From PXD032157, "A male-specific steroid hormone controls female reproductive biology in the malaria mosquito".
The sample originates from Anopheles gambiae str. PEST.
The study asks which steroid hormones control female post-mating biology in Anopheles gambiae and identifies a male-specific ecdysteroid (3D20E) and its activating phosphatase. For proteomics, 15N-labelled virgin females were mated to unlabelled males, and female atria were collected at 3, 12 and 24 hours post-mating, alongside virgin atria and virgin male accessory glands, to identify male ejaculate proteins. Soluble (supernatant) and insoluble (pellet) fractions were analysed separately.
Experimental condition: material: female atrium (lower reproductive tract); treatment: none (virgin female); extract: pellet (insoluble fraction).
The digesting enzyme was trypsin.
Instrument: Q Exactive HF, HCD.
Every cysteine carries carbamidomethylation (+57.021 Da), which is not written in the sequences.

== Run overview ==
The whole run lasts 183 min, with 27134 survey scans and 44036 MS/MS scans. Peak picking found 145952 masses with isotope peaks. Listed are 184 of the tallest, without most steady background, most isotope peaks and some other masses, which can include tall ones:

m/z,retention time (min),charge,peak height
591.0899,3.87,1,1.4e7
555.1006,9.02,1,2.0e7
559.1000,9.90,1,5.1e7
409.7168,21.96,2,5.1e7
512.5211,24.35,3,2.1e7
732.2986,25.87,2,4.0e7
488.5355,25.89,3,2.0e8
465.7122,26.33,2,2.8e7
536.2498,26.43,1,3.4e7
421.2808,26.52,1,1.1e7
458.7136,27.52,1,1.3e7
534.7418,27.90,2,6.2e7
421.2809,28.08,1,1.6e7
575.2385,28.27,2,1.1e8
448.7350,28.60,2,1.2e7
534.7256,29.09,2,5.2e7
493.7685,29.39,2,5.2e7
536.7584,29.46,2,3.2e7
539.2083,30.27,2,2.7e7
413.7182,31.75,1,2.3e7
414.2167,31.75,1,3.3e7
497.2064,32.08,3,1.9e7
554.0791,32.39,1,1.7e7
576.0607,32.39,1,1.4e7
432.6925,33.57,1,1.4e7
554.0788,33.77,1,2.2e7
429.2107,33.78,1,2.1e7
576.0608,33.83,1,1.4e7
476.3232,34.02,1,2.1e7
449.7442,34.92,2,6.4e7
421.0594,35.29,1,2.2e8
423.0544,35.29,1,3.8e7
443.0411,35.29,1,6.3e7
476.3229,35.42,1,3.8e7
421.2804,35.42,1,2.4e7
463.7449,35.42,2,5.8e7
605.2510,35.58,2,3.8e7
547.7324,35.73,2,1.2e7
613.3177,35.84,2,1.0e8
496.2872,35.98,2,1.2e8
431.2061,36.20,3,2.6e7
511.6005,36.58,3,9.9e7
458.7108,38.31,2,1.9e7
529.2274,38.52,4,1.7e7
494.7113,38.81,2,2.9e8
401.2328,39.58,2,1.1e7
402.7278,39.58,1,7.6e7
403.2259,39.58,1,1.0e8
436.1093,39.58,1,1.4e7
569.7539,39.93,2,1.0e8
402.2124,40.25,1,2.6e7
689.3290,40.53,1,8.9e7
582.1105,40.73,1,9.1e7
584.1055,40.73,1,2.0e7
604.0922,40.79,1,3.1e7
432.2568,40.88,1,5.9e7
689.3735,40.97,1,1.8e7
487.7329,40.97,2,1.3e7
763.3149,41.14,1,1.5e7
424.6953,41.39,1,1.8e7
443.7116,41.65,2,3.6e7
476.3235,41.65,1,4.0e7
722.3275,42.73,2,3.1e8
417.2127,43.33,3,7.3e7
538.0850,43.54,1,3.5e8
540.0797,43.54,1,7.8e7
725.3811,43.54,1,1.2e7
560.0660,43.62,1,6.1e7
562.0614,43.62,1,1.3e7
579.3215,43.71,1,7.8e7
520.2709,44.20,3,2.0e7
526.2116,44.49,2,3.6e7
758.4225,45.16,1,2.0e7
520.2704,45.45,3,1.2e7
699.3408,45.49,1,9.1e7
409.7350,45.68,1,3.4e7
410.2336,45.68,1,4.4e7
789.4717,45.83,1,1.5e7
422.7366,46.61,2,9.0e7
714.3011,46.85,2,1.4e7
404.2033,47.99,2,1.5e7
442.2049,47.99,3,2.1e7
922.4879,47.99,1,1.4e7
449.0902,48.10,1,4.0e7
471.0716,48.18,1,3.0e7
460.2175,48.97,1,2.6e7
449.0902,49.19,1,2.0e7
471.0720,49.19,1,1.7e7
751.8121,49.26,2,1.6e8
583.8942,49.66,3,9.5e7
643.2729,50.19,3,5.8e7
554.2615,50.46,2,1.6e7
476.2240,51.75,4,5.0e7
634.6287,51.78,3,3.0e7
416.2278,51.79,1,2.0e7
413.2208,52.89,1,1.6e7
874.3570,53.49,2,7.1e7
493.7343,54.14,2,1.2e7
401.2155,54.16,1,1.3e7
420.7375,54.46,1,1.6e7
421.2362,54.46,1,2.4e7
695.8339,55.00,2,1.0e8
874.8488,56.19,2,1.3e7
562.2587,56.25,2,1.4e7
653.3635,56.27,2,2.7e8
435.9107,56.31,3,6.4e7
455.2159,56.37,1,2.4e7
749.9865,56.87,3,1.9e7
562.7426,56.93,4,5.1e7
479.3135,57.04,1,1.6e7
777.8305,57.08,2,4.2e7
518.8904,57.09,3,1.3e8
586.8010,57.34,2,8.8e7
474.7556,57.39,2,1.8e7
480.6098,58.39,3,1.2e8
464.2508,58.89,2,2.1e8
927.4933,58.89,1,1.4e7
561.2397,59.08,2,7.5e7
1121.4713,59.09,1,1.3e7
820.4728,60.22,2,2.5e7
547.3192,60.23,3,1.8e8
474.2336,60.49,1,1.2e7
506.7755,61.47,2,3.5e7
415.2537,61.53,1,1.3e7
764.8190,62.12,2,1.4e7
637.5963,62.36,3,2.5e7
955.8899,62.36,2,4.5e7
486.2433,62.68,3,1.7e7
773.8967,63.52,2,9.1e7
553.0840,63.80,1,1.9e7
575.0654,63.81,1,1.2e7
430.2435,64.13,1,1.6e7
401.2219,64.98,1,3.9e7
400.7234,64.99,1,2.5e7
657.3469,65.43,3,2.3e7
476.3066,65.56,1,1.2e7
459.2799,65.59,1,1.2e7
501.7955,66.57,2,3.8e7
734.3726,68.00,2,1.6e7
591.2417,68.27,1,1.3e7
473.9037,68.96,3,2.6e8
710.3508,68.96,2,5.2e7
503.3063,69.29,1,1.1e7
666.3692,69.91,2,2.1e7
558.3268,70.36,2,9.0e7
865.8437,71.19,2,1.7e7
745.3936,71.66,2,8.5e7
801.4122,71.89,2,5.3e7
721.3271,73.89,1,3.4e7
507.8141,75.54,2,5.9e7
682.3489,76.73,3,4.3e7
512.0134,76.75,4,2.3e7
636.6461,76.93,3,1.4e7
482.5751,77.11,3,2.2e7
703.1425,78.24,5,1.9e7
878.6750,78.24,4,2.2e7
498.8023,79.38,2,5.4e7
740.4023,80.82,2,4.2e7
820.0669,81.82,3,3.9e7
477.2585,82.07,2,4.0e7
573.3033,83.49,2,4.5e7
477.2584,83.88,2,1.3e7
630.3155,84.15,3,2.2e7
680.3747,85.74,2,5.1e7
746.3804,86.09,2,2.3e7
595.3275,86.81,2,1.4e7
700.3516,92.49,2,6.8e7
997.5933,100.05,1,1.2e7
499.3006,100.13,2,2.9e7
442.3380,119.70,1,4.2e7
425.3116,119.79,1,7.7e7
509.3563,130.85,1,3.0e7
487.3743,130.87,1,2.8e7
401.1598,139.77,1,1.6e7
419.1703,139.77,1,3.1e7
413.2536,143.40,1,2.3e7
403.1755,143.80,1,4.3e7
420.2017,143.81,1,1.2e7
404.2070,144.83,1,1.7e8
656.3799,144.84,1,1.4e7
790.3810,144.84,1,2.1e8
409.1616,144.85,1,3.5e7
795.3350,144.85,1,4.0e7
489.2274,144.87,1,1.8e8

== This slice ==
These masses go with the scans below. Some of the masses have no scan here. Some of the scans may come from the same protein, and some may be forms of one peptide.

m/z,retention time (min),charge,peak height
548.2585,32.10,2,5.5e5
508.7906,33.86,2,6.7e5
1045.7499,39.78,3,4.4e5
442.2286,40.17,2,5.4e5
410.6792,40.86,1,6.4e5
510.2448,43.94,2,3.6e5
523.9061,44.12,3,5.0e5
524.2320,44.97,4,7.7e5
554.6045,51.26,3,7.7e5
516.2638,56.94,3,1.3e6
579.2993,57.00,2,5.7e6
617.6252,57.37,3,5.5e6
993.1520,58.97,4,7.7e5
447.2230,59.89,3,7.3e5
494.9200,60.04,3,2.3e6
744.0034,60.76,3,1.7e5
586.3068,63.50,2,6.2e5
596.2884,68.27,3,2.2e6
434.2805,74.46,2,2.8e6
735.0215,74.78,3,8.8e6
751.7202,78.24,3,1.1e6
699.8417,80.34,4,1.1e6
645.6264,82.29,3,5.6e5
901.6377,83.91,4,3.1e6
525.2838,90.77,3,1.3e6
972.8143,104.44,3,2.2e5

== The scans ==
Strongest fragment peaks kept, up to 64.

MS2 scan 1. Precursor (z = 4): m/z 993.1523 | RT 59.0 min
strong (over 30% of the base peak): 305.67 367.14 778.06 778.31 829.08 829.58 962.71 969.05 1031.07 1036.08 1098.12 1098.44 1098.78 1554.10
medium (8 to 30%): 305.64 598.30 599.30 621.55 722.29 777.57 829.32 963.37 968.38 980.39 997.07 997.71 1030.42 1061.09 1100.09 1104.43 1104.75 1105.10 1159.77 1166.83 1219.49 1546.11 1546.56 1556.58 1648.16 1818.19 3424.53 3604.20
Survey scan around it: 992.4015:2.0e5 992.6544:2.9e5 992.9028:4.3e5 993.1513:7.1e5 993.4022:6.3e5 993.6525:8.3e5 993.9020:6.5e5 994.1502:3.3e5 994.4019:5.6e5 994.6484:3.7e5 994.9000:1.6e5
Top candidate: not identified

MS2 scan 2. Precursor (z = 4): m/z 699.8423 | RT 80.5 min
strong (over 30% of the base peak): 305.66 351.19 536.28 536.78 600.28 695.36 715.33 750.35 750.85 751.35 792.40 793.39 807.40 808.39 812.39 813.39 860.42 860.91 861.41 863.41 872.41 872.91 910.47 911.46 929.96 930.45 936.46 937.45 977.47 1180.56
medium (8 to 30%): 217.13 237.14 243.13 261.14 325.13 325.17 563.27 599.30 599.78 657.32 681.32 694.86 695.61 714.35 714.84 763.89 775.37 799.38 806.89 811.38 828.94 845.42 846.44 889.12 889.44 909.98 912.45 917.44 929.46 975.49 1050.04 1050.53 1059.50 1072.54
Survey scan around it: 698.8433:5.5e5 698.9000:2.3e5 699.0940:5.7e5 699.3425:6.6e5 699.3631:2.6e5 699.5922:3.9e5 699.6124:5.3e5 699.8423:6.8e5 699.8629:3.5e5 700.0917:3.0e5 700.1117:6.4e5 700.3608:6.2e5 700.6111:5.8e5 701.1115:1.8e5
Top candidate: none found

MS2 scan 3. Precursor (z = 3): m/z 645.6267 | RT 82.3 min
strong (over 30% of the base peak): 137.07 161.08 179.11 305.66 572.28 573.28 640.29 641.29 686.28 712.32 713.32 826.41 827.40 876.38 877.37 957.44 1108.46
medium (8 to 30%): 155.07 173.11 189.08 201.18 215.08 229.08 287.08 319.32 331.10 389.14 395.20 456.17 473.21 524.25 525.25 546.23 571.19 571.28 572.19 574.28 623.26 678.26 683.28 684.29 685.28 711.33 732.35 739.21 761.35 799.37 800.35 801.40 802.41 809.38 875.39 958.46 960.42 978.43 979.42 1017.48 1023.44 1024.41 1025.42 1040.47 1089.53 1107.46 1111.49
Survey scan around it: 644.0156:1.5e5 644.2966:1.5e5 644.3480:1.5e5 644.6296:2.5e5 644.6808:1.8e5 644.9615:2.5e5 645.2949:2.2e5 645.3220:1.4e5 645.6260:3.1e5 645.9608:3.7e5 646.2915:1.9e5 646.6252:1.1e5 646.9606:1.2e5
Top candidate: unassigned

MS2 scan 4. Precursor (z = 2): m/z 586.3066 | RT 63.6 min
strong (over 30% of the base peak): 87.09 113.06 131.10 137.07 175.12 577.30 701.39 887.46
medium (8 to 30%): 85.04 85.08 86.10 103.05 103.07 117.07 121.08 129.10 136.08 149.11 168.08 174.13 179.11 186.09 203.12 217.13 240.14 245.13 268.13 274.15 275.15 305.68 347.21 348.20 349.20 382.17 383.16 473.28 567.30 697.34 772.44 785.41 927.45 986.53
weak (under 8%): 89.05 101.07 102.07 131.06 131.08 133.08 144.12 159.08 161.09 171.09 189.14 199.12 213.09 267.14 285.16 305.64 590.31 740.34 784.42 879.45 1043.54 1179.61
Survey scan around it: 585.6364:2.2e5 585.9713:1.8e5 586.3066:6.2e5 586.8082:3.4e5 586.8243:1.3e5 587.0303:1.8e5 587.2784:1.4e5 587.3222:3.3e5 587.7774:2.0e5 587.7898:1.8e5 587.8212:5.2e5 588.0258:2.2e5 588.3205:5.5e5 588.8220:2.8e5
Top candidate: QGVDADINGLR[+14.0157]
How sure: 65%
Next best: QGVDAD[+14.0157]INGLR [15%]
Fragment assignments, taking the likeliest candidate: {"y1+": 189.14, "y4+": 473.28, "y6+": 701.39, "y7+": 772.44, "y8+": 887.46, "y9+": 986.53, "y10+": 1043.54, "b2+": 186.09, "b3+": 285.16, "b2-H2O+": 168.08, "b3-H2O+": 267.14, "b3-NH3+": 268.13, "b4-H2O+": 382.17, "b4-NH3+": 383.16, "a1+": 101.07, "p-H2O++": 577.30, "Imm-L/I": 86.10}

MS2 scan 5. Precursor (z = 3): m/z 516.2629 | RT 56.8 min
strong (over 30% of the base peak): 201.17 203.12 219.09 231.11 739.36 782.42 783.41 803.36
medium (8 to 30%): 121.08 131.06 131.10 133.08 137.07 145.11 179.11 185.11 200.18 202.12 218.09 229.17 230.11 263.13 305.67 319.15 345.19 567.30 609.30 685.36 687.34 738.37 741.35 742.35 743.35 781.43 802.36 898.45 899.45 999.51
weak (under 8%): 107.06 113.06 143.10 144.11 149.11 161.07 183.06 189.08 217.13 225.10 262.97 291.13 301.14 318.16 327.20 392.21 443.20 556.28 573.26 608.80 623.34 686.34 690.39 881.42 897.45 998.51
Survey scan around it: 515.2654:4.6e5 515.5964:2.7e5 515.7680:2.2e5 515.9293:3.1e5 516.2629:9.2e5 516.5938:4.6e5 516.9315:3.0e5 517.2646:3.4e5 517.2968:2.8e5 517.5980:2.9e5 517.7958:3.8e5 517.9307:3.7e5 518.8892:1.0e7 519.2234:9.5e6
Top candidate: not identified

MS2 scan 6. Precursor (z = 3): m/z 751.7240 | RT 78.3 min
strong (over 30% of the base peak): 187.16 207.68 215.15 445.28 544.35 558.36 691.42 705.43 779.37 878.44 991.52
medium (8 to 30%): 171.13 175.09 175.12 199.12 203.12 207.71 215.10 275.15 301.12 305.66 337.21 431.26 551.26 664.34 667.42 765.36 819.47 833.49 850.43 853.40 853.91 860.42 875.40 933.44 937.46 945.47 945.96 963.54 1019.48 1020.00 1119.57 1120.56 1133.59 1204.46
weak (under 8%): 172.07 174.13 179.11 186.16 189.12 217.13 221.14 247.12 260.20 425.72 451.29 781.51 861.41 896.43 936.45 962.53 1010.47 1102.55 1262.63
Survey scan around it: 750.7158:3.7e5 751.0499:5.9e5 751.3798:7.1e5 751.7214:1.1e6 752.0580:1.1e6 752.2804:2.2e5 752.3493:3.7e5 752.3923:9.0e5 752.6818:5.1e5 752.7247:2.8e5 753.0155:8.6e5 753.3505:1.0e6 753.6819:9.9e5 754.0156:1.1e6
Top candidate: no reliable match

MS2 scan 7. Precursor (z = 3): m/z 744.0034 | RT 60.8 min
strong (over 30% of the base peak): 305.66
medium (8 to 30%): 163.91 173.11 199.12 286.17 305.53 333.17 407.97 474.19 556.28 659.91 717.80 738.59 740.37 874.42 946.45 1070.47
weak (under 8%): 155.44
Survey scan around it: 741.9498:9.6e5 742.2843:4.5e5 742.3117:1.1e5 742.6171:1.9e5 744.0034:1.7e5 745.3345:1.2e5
Top candidate: no confident match

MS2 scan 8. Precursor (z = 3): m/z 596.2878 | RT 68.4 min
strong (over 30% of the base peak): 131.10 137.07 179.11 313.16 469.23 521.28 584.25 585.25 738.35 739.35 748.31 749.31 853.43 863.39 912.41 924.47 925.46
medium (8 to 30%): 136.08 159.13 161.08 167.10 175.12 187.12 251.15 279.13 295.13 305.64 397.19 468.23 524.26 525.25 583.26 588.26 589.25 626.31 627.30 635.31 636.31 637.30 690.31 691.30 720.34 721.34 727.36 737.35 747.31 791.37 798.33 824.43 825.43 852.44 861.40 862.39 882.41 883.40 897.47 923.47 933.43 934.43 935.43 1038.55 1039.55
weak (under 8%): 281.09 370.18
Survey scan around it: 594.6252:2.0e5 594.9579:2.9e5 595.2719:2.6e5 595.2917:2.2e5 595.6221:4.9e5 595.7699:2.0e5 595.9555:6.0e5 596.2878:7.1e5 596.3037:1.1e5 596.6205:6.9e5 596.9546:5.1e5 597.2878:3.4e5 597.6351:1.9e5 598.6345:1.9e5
Top candidate: not identified

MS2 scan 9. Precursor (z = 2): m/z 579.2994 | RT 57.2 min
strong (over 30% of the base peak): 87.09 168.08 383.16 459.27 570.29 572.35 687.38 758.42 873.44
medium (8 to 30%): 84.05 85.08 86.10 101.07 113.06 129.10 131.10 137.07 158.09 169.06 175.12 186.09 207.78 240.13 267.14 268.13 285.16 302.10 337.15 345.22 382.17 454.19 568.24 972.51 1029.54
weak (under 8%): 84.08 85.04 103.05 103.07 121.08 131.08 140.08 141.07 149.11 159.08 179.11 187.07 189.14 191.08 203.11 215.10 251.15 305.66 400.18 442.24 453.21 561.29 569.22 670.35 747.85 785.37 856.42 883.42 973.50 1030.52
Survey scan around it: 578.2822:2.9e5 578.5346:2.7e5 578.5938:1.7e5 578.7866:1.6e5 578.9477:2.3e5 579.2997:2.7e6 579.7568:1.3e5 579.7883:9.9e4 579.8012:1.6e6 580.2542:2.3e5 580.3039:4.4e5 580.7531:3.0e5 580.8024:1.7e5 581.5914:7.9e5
Top candidate: QGVDADINGLR
How sure: 99%
Fragment assignments: {"y1+": 175.12, "y3+": 345.22, "y4+": 459.27, "y5+": 572.35, "y6+": 687.38, "y7+": 758.42, "y8+": 873.44, "y9+": 972.51, "y10+": 1029.54, "b2+": 186.09, "b3+": 285.16, "b4+": 400.18, "y4-NH3+": 442.24, "y6-NH3+": 670.35, "y8-NH3+": 856.42, "b2-H2O+": 168.08, "b2-NH3+": 169.06, "b3-H2O+": 267.14, "b3-NH3+": 268.13, "b4-H2O+": 382.17, "b4-NH3+": 383.16, "b5-H2O+": 453.21, "b5-NH3+": 454.19, "b6-H2O+": 568.24, "b6-NH3+": 569.22, "a1+": 101.07, "a2+": 158.09, "p-H2O++": 570.29, "int DA-CO": 159.08, "int DA": 187.07, "int VD": 215.10, "int DAD": 302.10, "Imm-Q-NH3": 84.05, "Imm-L/I": 86.10}

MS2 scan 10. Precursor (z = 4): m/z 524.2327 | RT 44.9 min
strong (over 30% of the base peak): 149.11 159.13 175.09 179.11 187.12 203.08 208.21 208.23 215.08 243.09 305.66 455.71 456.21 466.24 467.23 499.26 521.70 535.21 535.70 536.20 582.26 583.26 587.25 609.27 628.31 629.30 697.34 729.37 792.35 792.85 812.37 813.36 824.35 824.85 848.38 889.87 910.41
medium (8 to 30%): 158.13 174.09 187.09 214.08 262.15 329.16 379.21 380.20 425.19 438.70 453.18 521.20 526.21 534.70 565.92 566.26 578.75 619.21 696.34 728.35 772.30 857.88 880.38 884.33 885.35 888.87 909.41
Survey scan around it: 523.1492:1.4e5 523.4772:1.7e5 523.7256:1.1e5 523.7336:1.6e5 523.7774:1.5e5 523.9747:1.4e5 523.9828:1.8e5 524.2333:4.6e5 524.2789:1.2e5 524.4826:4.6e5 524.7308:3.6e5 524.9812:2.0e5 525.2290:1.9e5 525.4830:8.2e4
Top candidate: TATDERCETPADETMPLR with an M+1 precursor
How sure: 50%
Next best: DSSANDDDADDVLAIAHGHR [10%]
Fragment assignments, taking the likeliest candidate: {"y15++": 910.41, "y4-NH3+": 499.26, "y6-NH3+": 729.37}

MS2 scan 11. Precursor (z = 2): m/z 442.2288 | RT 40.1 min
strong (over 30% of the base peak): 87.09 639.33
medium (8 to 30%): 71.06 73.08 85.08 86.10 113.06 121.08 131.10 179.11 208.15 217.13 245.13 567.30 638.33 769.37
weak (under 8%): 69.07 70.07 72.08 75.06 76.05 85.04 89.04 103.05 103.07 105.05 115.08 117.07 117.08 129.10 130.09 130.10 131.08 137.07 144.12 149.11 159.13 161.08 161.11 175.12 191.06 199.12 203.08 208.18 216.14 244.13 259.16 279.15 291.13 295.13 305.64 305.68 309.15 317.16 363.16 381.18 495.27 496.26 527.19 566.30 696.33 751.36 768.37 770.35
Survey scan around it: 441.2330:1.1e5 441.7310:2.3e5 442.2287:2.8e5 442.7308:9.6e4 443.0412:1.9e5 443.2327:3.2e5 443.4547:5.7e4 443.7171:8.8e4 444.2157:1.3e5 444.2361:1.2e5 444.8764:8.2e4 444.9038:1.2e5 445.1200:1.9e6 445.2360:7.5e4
Top candidate: none found

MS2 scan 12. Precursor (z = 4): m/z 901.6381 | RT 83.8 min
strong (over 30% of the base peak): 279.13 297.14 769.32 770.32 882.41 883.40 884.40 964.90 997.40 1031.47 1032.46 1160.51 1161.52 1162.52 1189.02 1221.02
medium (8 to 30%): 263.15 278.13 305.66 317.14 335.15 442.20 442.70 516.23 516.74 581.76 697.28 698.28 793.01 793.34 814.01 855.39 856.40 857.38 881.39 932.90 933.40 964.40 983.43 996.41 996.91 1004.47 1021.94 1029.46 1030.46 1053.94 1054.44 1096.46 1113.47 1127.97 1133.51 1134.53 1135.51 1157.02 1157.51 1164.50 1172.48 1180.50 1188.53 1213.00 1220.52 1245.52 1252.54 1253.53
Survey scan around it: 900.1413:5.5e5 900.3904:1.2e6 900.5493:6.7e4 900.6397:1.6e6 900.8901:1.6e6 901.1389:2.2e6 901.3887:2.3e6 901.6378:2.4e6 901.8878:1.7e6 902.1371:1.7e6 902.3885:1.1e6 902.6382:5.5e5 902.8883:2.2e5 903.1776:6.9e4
Top candidate: RYTMEDHSISGNGHYSSHNNSSDGYGSETERK with an M+1 precursor
How sure: 25%
Fragment assignments: {"y16++": 884.40, "b7+": 933.40, "b9+": 1133.51, "b10+": 1220.52, "b14++": 793.34, "b18-NH3++": 1021.94}

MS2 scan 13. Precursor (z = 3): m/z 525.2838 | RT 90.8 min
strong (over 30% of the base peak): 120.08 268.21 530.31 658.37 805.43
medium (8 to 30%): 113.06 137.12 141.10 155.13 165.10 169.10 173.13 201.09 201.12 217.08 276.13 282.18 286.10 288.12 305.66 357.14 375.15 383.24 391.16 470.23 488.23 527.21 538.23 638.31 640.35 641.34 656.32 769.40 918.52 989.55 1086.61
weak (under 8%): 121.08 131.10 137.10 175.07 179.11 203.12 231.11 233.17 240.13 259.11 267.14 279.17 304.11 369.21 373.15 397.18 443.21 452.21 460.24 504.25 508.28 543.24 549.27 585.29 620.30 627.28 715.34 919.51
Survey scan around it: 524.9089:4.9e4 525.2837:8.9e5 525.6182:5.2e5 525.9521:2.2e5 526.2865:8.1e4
Top candidate: no peptide assigned

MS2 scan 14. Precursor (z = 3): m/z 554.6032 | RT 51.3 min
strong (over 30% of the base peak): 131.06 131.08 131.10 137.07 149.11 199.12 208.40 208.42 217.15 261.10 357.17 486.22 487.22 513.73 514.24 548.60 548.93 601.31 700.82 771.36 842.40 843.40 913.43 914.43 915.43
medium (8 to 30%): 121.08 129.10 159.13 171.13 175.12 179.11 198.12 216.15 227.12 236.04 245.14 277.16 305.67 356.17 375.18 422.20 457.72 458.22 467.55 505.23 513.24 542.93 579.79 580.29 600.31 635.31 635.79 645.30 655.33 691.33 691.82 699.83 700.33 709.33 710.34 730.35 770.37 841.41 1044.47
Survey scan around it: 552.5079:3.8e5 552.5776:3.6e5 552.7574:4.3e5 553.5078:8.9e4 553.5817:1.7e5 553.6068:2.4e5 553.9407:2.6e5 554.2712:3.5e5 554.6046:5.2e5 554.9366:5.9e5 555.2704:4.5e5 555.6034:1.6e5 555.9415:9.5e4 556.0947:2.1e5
Top candidate: unknown

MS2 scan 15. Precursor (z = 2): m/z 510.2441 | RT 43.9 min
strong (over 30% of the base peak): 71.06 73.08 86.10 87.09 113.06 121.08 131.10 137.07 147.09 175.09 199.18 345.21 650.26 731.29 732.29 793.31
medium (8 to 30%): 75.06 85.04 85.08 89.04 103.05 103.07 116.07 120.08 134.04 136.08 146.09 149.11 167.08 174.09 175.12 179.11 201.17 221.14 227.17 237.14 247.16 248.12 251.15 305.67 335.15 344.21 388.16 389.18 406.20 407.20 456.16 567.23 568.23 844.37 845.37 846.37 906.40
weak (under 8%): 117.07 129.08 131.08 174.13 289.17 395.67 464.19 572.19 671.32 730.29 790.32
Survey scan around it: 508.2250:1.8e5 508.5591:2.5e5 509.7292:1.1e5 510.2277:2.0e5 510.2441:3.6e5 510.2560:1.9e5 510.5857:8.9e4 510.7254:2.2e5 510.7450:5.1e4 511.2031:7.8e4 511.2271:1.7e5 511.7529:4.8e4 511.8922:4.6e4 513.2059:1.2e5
Top candidate: LLE[+14.0157]GEECR
How sure: 90%
Fragment assignments: {"y1+": 175.12, "y2+": 335.15, "y3+": 464.19, "y5+": 650.26, "y6+": 793.31, "y7+": 906.40, "b2+": 227.17, "b7+": 845.37, "y6-H2O++": 388.16, "a2+": 199.18, "Imm-L/I": 86.10}

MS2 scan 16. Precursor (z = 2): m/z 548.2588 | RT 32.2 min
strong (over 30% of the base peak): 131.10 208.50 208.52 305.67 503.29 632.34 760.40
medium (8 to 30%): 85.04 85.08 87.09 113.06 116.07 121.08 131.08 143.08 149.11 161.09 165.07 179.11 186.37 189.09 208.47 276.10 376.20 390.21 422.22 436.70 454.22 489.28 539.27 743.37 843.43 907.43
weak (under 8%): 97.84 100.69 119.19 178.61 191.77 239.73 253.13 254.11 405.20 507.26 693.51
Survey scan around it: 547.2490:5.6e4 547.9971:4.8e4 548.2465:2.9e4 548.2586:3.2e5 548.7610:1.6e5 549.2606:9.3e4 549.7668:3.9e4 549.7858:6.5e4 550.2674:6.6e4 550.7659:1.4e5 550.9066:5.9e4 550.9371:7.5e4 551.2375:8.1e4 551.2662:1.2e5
Top candidate: STM[+15.9949]QE[+14.0157]LNSR
How sure: 85%
Fragment assignments: {"y3+": 376.20, "y4+": 489.28, "y5+": 632.34, "y6+": 760.40, "y7+": 907.43, "y7++": 454.22, "b2+": 189.09, "y6-NH3+": 743.37, "y7-CH4SO+": 843.43, "y7-CH4SO++": 422.22, "a2+": 161.09}

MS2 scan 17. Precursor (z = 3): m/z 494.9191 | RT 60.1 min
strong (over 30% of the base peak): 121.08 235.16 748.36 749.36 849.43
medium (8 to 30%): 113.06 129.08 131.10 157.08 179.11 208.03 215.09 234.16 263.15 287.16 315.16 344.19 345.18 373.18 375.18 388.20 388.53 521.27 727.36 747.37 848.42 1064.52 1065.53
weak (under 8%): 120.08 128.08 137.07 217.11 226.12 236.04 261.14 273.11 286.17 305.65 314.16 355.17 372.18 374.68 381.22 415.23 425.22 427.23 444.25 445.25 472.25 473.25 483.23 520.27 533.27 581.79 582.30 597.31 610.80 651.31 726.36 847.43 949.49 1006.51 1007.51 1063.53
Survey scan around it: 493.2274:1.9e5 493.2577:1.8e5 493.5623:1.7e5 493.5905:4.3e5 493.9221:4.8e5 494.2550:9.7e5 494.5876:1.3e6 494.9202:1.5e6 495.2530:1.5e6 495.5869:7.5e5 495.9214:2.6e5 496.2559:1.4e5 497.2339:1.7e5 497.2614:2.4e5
Top candidate: unidentified

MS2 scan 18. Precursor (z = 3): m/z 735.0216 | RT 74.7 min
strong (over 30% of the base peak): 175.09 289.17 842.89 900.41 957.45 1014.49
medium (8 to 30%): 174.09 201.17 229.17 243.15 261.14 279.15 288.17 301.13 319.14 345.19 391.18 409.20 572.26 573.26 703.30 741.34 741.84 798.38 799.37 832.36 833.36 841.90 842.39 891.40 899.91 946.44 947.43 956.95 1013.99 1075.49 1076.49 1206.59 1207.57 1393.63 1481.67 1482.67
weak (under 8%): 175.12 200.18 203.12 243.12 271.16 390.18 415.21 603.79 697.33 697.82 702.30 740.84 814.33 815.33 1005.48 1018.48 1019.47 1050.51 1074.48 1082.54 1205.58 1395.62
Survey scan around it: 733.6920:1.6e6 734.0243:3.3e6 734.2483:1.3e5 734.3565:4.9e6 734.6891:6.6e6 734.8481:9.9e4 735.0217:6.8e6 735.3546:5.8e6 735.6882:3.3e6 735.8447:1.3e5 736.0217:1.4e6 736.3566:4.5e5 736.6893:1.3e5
Top candidate: unidentified

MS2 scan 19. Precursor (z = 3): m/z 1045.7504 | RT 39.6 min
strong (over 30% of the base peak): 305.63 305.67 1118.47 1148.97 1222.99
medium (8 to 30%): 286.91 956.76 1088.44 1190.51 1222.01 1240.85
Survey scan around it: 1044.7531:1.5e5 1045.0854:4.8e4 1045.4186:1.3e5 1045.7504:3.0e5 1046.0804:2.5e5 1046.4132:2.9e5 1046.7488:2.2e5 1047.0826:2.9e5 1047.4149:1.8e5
Top candidate: no confident match

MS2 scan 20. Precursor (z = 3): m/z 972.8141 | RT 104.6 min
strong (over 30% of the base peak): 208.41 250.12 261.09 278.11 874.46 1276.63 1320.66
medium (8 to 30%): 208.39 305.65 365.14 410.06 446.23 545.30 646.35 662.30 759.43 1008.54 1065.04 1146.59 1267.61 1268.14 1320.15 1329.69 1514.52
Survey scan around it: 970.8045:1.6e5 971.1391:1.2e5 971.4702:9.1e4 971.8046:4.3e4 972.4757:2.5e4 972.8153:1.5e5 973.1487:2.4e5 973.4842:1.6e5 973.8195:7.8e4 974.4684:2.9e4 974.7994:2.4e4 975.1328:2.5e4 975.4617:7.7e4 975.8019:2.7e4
Top candidate: none found

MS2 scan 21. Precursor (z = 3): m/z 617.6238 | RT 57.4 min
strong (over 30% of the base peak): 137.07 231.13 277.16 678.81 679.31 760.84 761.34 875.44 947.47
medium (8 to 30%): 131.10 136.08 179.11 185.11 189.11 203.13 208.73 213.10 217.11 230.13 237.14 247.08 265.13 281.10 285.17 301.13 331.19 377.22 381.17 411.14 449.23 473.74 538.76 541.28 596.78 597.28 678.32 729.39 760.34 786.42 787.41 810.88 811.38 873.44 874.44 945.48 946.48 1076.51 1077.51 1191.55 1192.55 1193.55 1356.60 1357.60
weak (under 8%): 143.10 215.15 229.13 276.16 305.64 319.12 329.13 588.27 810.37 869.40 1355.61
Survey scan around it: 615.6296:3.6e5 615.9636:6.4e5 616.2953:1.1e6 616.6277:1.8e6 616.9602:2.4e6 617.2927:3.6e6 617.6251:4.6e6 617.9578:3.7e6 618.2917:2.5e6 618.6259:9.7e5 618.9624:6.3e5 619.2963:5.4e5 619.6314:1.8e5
Top candidate: no confident match

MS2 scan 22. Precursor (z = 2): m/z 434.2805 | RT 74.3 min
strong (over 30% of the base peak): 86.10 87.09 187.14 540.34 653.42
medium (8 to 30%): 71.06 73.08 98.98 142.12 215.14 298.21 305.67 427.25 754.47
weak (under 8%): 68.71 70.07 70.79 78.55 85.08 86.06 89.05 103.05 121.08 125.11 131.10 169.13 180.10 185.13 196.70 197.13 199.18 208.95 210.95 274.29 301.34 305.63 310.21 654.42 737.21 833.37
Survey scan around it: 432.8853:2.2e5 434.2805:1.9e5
Top candidate: unknown

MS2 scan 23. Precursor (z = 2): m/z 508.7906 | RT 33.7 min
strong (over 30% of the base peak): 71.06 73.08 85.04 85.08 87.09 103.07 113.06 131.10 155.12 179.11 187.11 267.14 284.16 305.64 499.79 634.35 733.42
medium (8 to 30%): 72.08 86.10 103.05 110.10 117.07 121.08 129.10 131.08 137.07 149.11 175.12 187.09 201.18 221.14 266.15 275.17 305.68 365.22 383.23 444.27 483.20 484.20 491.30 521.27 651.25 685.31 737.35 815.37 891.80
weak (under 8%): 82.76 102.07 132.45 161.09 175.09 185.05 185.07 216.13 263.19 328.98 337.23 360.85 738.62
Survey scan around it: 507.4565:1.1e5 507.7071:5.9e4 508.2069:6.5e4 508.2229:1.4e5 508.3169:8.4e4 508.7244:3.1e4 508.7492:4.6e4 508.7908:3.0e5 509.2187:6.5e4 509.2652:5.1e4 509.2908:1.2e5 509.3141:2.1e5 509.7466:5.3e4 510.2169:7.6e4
Top candidate: unidentified

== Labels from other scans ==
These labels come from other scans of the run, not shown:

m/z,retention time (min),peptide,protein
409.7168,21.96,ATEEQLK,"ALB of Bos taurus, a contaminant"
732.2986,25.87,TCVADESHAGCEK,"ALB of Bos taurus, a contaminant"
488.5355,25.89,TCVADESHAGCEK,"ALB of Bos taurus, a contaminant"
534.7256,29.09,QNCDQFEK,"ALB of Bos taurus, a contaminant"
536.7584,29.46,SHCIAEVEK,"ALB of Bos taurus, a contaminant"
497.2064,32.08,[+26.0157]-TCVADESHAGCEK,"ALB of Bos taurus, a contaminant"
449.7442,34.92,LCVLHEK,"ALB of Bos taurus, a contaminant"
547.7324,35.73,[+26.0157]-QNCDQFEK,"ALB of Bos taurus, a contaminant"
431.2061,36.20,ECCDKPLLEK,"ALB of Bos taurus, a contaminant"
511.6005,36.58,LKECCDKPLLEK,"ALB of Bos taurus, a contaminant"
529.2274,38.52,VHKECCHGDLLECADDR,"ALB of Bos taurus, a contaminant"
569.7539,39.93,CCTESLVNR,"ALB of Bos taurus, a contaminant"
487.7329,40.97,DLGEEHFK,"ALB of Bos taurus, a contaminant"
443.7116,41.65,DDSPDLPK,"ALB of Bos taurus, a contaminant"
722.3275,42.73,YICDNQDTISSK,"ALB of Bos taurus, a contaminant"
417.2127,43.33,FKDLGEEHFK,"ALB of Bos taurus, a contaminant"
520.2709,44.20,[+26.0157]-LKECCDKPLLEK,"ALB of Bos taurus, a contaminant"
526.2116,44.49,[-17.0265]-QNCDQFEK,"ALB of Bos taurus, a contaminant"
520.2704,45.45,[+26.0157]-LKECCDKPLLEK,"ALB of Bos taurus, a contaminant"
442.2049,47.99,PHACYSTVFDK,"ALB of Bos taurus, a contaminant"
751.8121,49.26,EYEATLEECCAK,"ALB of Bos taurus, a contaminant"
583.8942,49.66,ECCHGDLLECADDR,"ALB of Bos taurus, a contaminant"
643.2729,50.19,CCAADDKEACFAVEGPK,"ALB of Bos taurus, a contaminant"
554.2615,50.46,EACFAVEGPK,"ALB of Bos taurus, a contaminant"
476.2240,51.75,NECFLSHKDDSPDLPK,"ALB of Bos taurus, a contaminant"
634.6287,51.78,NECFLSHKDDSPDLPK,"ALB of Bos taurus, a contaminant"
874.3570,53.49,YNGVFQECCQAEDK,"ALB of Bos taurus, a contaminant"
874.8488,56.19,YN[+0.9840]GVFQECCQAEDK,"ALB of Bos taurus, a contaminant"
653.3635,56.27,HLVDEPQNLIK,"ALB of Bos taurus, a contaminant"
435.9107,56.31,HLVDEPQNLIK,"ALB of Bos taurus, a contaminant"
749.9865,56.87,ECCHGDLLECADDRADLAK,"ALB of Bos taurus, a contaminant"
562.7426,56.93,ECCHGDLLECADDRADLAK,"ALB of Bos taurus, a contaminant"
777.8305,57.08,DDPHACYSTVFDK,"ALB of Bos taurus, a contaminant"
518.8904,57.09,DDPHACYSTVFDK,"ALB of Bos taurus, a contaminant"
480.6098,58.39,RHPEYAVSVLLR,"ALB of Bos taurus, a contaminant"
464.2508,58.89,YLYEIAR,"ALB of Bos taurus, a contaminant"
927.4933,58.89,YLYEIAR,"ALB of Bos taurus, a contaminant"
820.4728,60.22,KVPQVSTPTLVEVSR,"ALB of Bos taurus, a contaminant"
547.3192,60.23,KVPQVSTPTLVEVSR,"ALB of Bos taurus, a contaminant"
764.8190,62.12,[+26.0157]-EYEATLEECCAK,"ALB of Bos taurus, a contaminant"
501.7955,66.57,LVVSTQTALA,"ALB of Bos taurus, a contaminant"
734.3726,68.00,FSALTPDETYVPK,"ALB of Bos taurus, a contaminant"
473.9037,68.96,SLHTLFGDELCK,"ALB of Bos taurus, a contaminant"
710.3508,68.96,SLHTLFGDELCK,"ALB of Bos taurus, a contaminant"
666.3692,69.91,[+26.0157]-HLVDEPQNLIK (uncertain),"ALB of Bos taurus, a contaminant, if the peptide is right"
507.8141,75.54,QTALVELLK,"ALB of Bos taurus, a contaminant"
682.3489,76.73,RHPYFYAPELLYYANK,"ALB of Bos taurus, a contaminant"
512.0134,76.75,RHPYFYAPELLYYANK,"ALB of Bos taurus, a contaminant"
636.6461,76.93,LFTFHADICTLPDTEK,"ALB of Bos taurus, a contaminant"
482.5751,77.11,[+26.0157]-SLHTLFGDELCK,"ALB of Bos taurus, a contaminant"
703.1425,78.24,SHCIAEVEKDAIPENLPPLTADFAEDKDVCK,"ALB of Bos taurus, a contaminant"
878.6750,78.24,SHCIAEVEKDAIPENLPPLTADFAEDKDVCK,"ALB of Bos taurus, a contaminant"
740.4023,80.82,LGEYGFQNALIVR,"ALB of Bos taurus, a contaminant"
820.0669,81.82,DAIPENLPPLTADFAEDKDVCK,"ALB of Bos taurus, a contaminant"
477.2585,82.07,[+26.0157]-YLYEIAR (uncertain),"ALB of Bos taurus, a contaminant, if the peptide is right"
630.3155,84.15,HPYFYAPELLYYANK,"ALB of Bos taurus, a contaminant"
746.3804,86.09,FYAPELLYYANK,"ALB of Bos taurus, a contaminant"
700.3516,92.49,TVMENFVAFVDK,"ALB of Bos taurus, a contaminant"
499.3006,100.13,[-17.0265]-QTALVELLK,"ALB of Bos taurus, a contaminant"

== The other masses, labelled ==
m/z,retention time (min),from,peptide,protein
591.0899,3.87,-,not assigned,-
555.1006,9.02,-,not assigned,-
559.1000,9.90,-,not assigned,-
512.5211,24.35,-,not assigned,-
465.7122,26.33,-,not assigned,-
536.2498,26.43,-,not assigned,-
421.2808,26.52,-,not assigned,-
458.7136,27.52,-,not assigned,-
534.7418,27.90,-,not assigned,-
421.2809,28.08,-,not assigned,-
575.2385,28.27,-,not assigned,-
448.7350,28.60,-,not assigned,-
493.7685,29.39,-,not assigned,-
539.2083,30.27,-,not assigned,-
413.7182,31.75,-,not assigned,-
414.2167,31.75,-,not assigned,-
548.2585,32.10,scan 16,STM[+15.9949]QE[+14.0157]LNSR,"KRT9 of Homo sapiens (or a close relative), a contaminant"
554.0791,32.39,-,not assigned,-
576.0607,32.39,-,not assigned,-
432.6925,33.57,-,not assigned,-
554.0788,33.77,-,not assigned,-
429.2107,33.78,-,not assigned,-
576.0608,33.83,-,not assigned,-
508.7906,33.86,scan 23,not assigned,-
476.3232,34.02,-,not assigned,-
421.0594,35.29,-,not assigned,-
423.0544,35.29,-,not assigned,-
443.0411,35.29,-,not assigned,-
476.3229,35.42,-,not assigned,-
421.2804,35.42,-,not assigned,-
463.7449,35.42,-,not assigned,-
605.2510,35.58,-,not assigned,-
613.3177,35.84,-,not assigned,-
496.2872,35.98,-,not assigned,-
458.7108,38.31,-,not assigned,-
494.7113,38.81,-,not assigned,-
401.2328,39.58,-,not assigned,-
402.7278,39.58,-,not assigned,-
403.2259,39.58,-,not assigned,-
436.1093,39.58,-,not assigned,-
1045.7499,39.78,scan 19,not assigned,-
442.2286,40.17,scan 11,not assigned,-
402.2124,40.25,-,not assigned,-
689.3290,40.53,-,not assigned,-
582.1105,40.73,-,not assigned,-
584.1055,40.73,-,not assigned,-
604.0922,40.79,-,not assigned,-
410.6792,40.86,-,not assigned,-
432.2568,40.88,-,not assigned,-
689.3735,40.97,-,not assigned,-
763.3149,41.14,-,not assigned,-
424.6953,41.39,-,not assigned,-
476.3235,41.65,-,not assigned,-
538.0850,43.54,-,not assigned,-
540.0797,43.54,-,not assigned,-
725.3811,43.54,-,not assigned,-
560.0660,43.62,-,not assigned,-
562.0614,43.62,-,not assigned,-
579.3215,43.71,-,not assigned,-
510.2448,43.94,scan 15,LLE[+14.0157]GEECR,"KRT2 of Homo sapiens (or a close relative), a contaminant"
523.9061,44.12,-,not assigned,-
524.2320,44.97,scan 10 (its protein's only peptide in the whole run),TATDERCETPADETMPLR with an M+1 precursor (uncertain),"Uncharacterized protein (A0A1S4H018), if the peptide is right (rests on one peptide)"
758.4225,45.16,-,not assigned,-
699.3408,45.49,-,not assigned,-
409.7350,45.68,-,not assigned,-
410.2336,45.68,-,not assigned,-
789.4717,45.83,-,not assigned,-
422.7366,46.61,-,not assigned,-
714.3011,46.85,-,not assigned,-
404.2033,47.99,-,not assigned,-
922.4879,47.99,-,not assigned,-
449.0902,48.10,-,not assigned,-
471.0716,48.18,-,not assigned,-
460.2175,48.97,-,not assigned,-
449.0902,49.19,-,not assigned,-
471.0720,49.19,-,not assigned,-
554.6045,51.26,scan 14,not assigned,-
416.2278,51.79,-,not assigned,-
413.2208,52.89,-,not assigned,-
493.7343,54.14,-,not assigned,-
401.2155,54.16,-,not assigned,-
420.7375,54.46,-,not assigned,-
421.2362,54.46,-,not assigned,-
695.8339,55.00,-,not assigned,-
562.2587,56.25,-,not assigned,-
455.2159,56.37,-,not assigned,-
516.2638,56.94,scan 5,not assigned,-
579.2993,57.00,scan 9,QGVDADINGLR,"KRT9 of Homo sapiens (or a close relative), a contaminant"
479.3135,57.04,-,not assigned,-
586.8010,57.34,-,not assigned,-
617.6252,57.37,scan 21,not assigned,-
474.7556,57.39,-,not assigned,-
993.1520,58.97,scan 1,not assigned,-
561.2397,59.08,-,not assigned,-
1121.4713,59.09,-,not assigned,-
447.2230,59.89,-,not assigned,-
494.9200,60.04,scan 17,not assigned,-
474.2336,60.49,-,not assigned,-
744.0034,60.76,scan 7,not assigned,-
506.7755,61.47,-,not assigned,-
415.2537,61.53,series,"likely an ethoxylated polymer, one of a series 44.026 Da apart in neutral mass",-
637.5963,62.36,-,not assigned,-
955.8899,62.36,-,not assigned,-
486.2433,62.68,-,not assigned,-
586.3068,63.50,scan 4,QGVDADINGLR[+14.0157] (uncertain),"KRT9 of Homo sapiens (or a close relative), a contaminant, if the peptide is right"
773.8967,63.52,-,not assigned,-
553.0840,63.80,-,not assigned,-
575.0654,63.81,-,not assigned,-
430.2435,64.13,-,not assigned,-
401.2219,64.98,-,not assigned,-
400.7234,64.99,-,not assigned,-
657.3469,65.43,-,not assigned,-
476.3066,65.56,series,"likely an ethoxylated polymer, one of a series 44.026 Da apart in neutral mass",-
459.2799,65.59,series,"likely an ethoxylated polymer, one of a series 44.026 Da apart in neutral mass",-
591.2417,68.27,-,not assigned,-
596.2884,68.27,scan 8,not assigned,-
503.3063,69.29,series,"likely an ethoxylated polymer, one of a series 44.026 Da apart in neutral mass",-
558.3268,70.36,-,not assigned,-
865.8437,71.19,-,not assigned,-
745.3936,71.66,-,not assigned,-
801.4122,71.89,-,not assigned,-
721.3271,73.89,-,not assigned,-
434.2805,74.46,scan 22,not assigned,-
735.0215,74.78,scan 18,not assigned,-
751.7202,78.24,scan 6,not assigned,-
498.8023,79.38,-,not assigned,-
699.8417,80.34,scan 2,not assigned,-
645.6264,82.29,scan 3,not assigned,-
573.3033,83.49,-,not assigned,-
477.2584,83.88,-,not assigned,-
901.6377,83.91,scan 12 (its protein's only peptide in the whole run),RYTMEDHSISGNGHYSSHNNSSDGYGSETERK with an M+1 precursor (only a guess),"Patronin (A0A453Z080), if the peptide is right (rests on one peptide)"
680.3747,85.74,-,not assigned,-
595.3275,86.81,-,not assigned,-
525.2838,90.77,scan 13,not assigned,-
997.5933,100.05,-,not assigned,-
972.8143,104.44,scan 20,not assigned,-
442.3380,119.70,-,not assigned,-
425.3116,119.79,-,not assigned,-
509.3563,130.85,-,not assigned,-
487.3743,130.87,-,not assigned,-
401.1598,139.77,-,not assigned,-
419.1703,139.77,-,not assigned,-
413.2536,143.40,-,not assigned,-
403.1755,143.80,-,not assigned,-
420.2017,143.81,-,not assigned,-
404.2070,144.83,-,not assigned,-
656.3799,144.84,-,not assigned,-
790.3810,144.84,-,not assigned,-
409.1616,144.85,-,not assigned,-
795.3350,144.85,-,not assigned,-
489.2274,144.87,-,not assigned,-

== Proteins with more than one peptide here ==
- Scans 9 and 16: 2 peptides of Keratin, type I cytoskeletal 9 (KRT9, P35527, Homo sapiens), a common contaminant. These scans cover residues 155-163 and 251-261 of its 623 residues. Scan 4 may belong here too.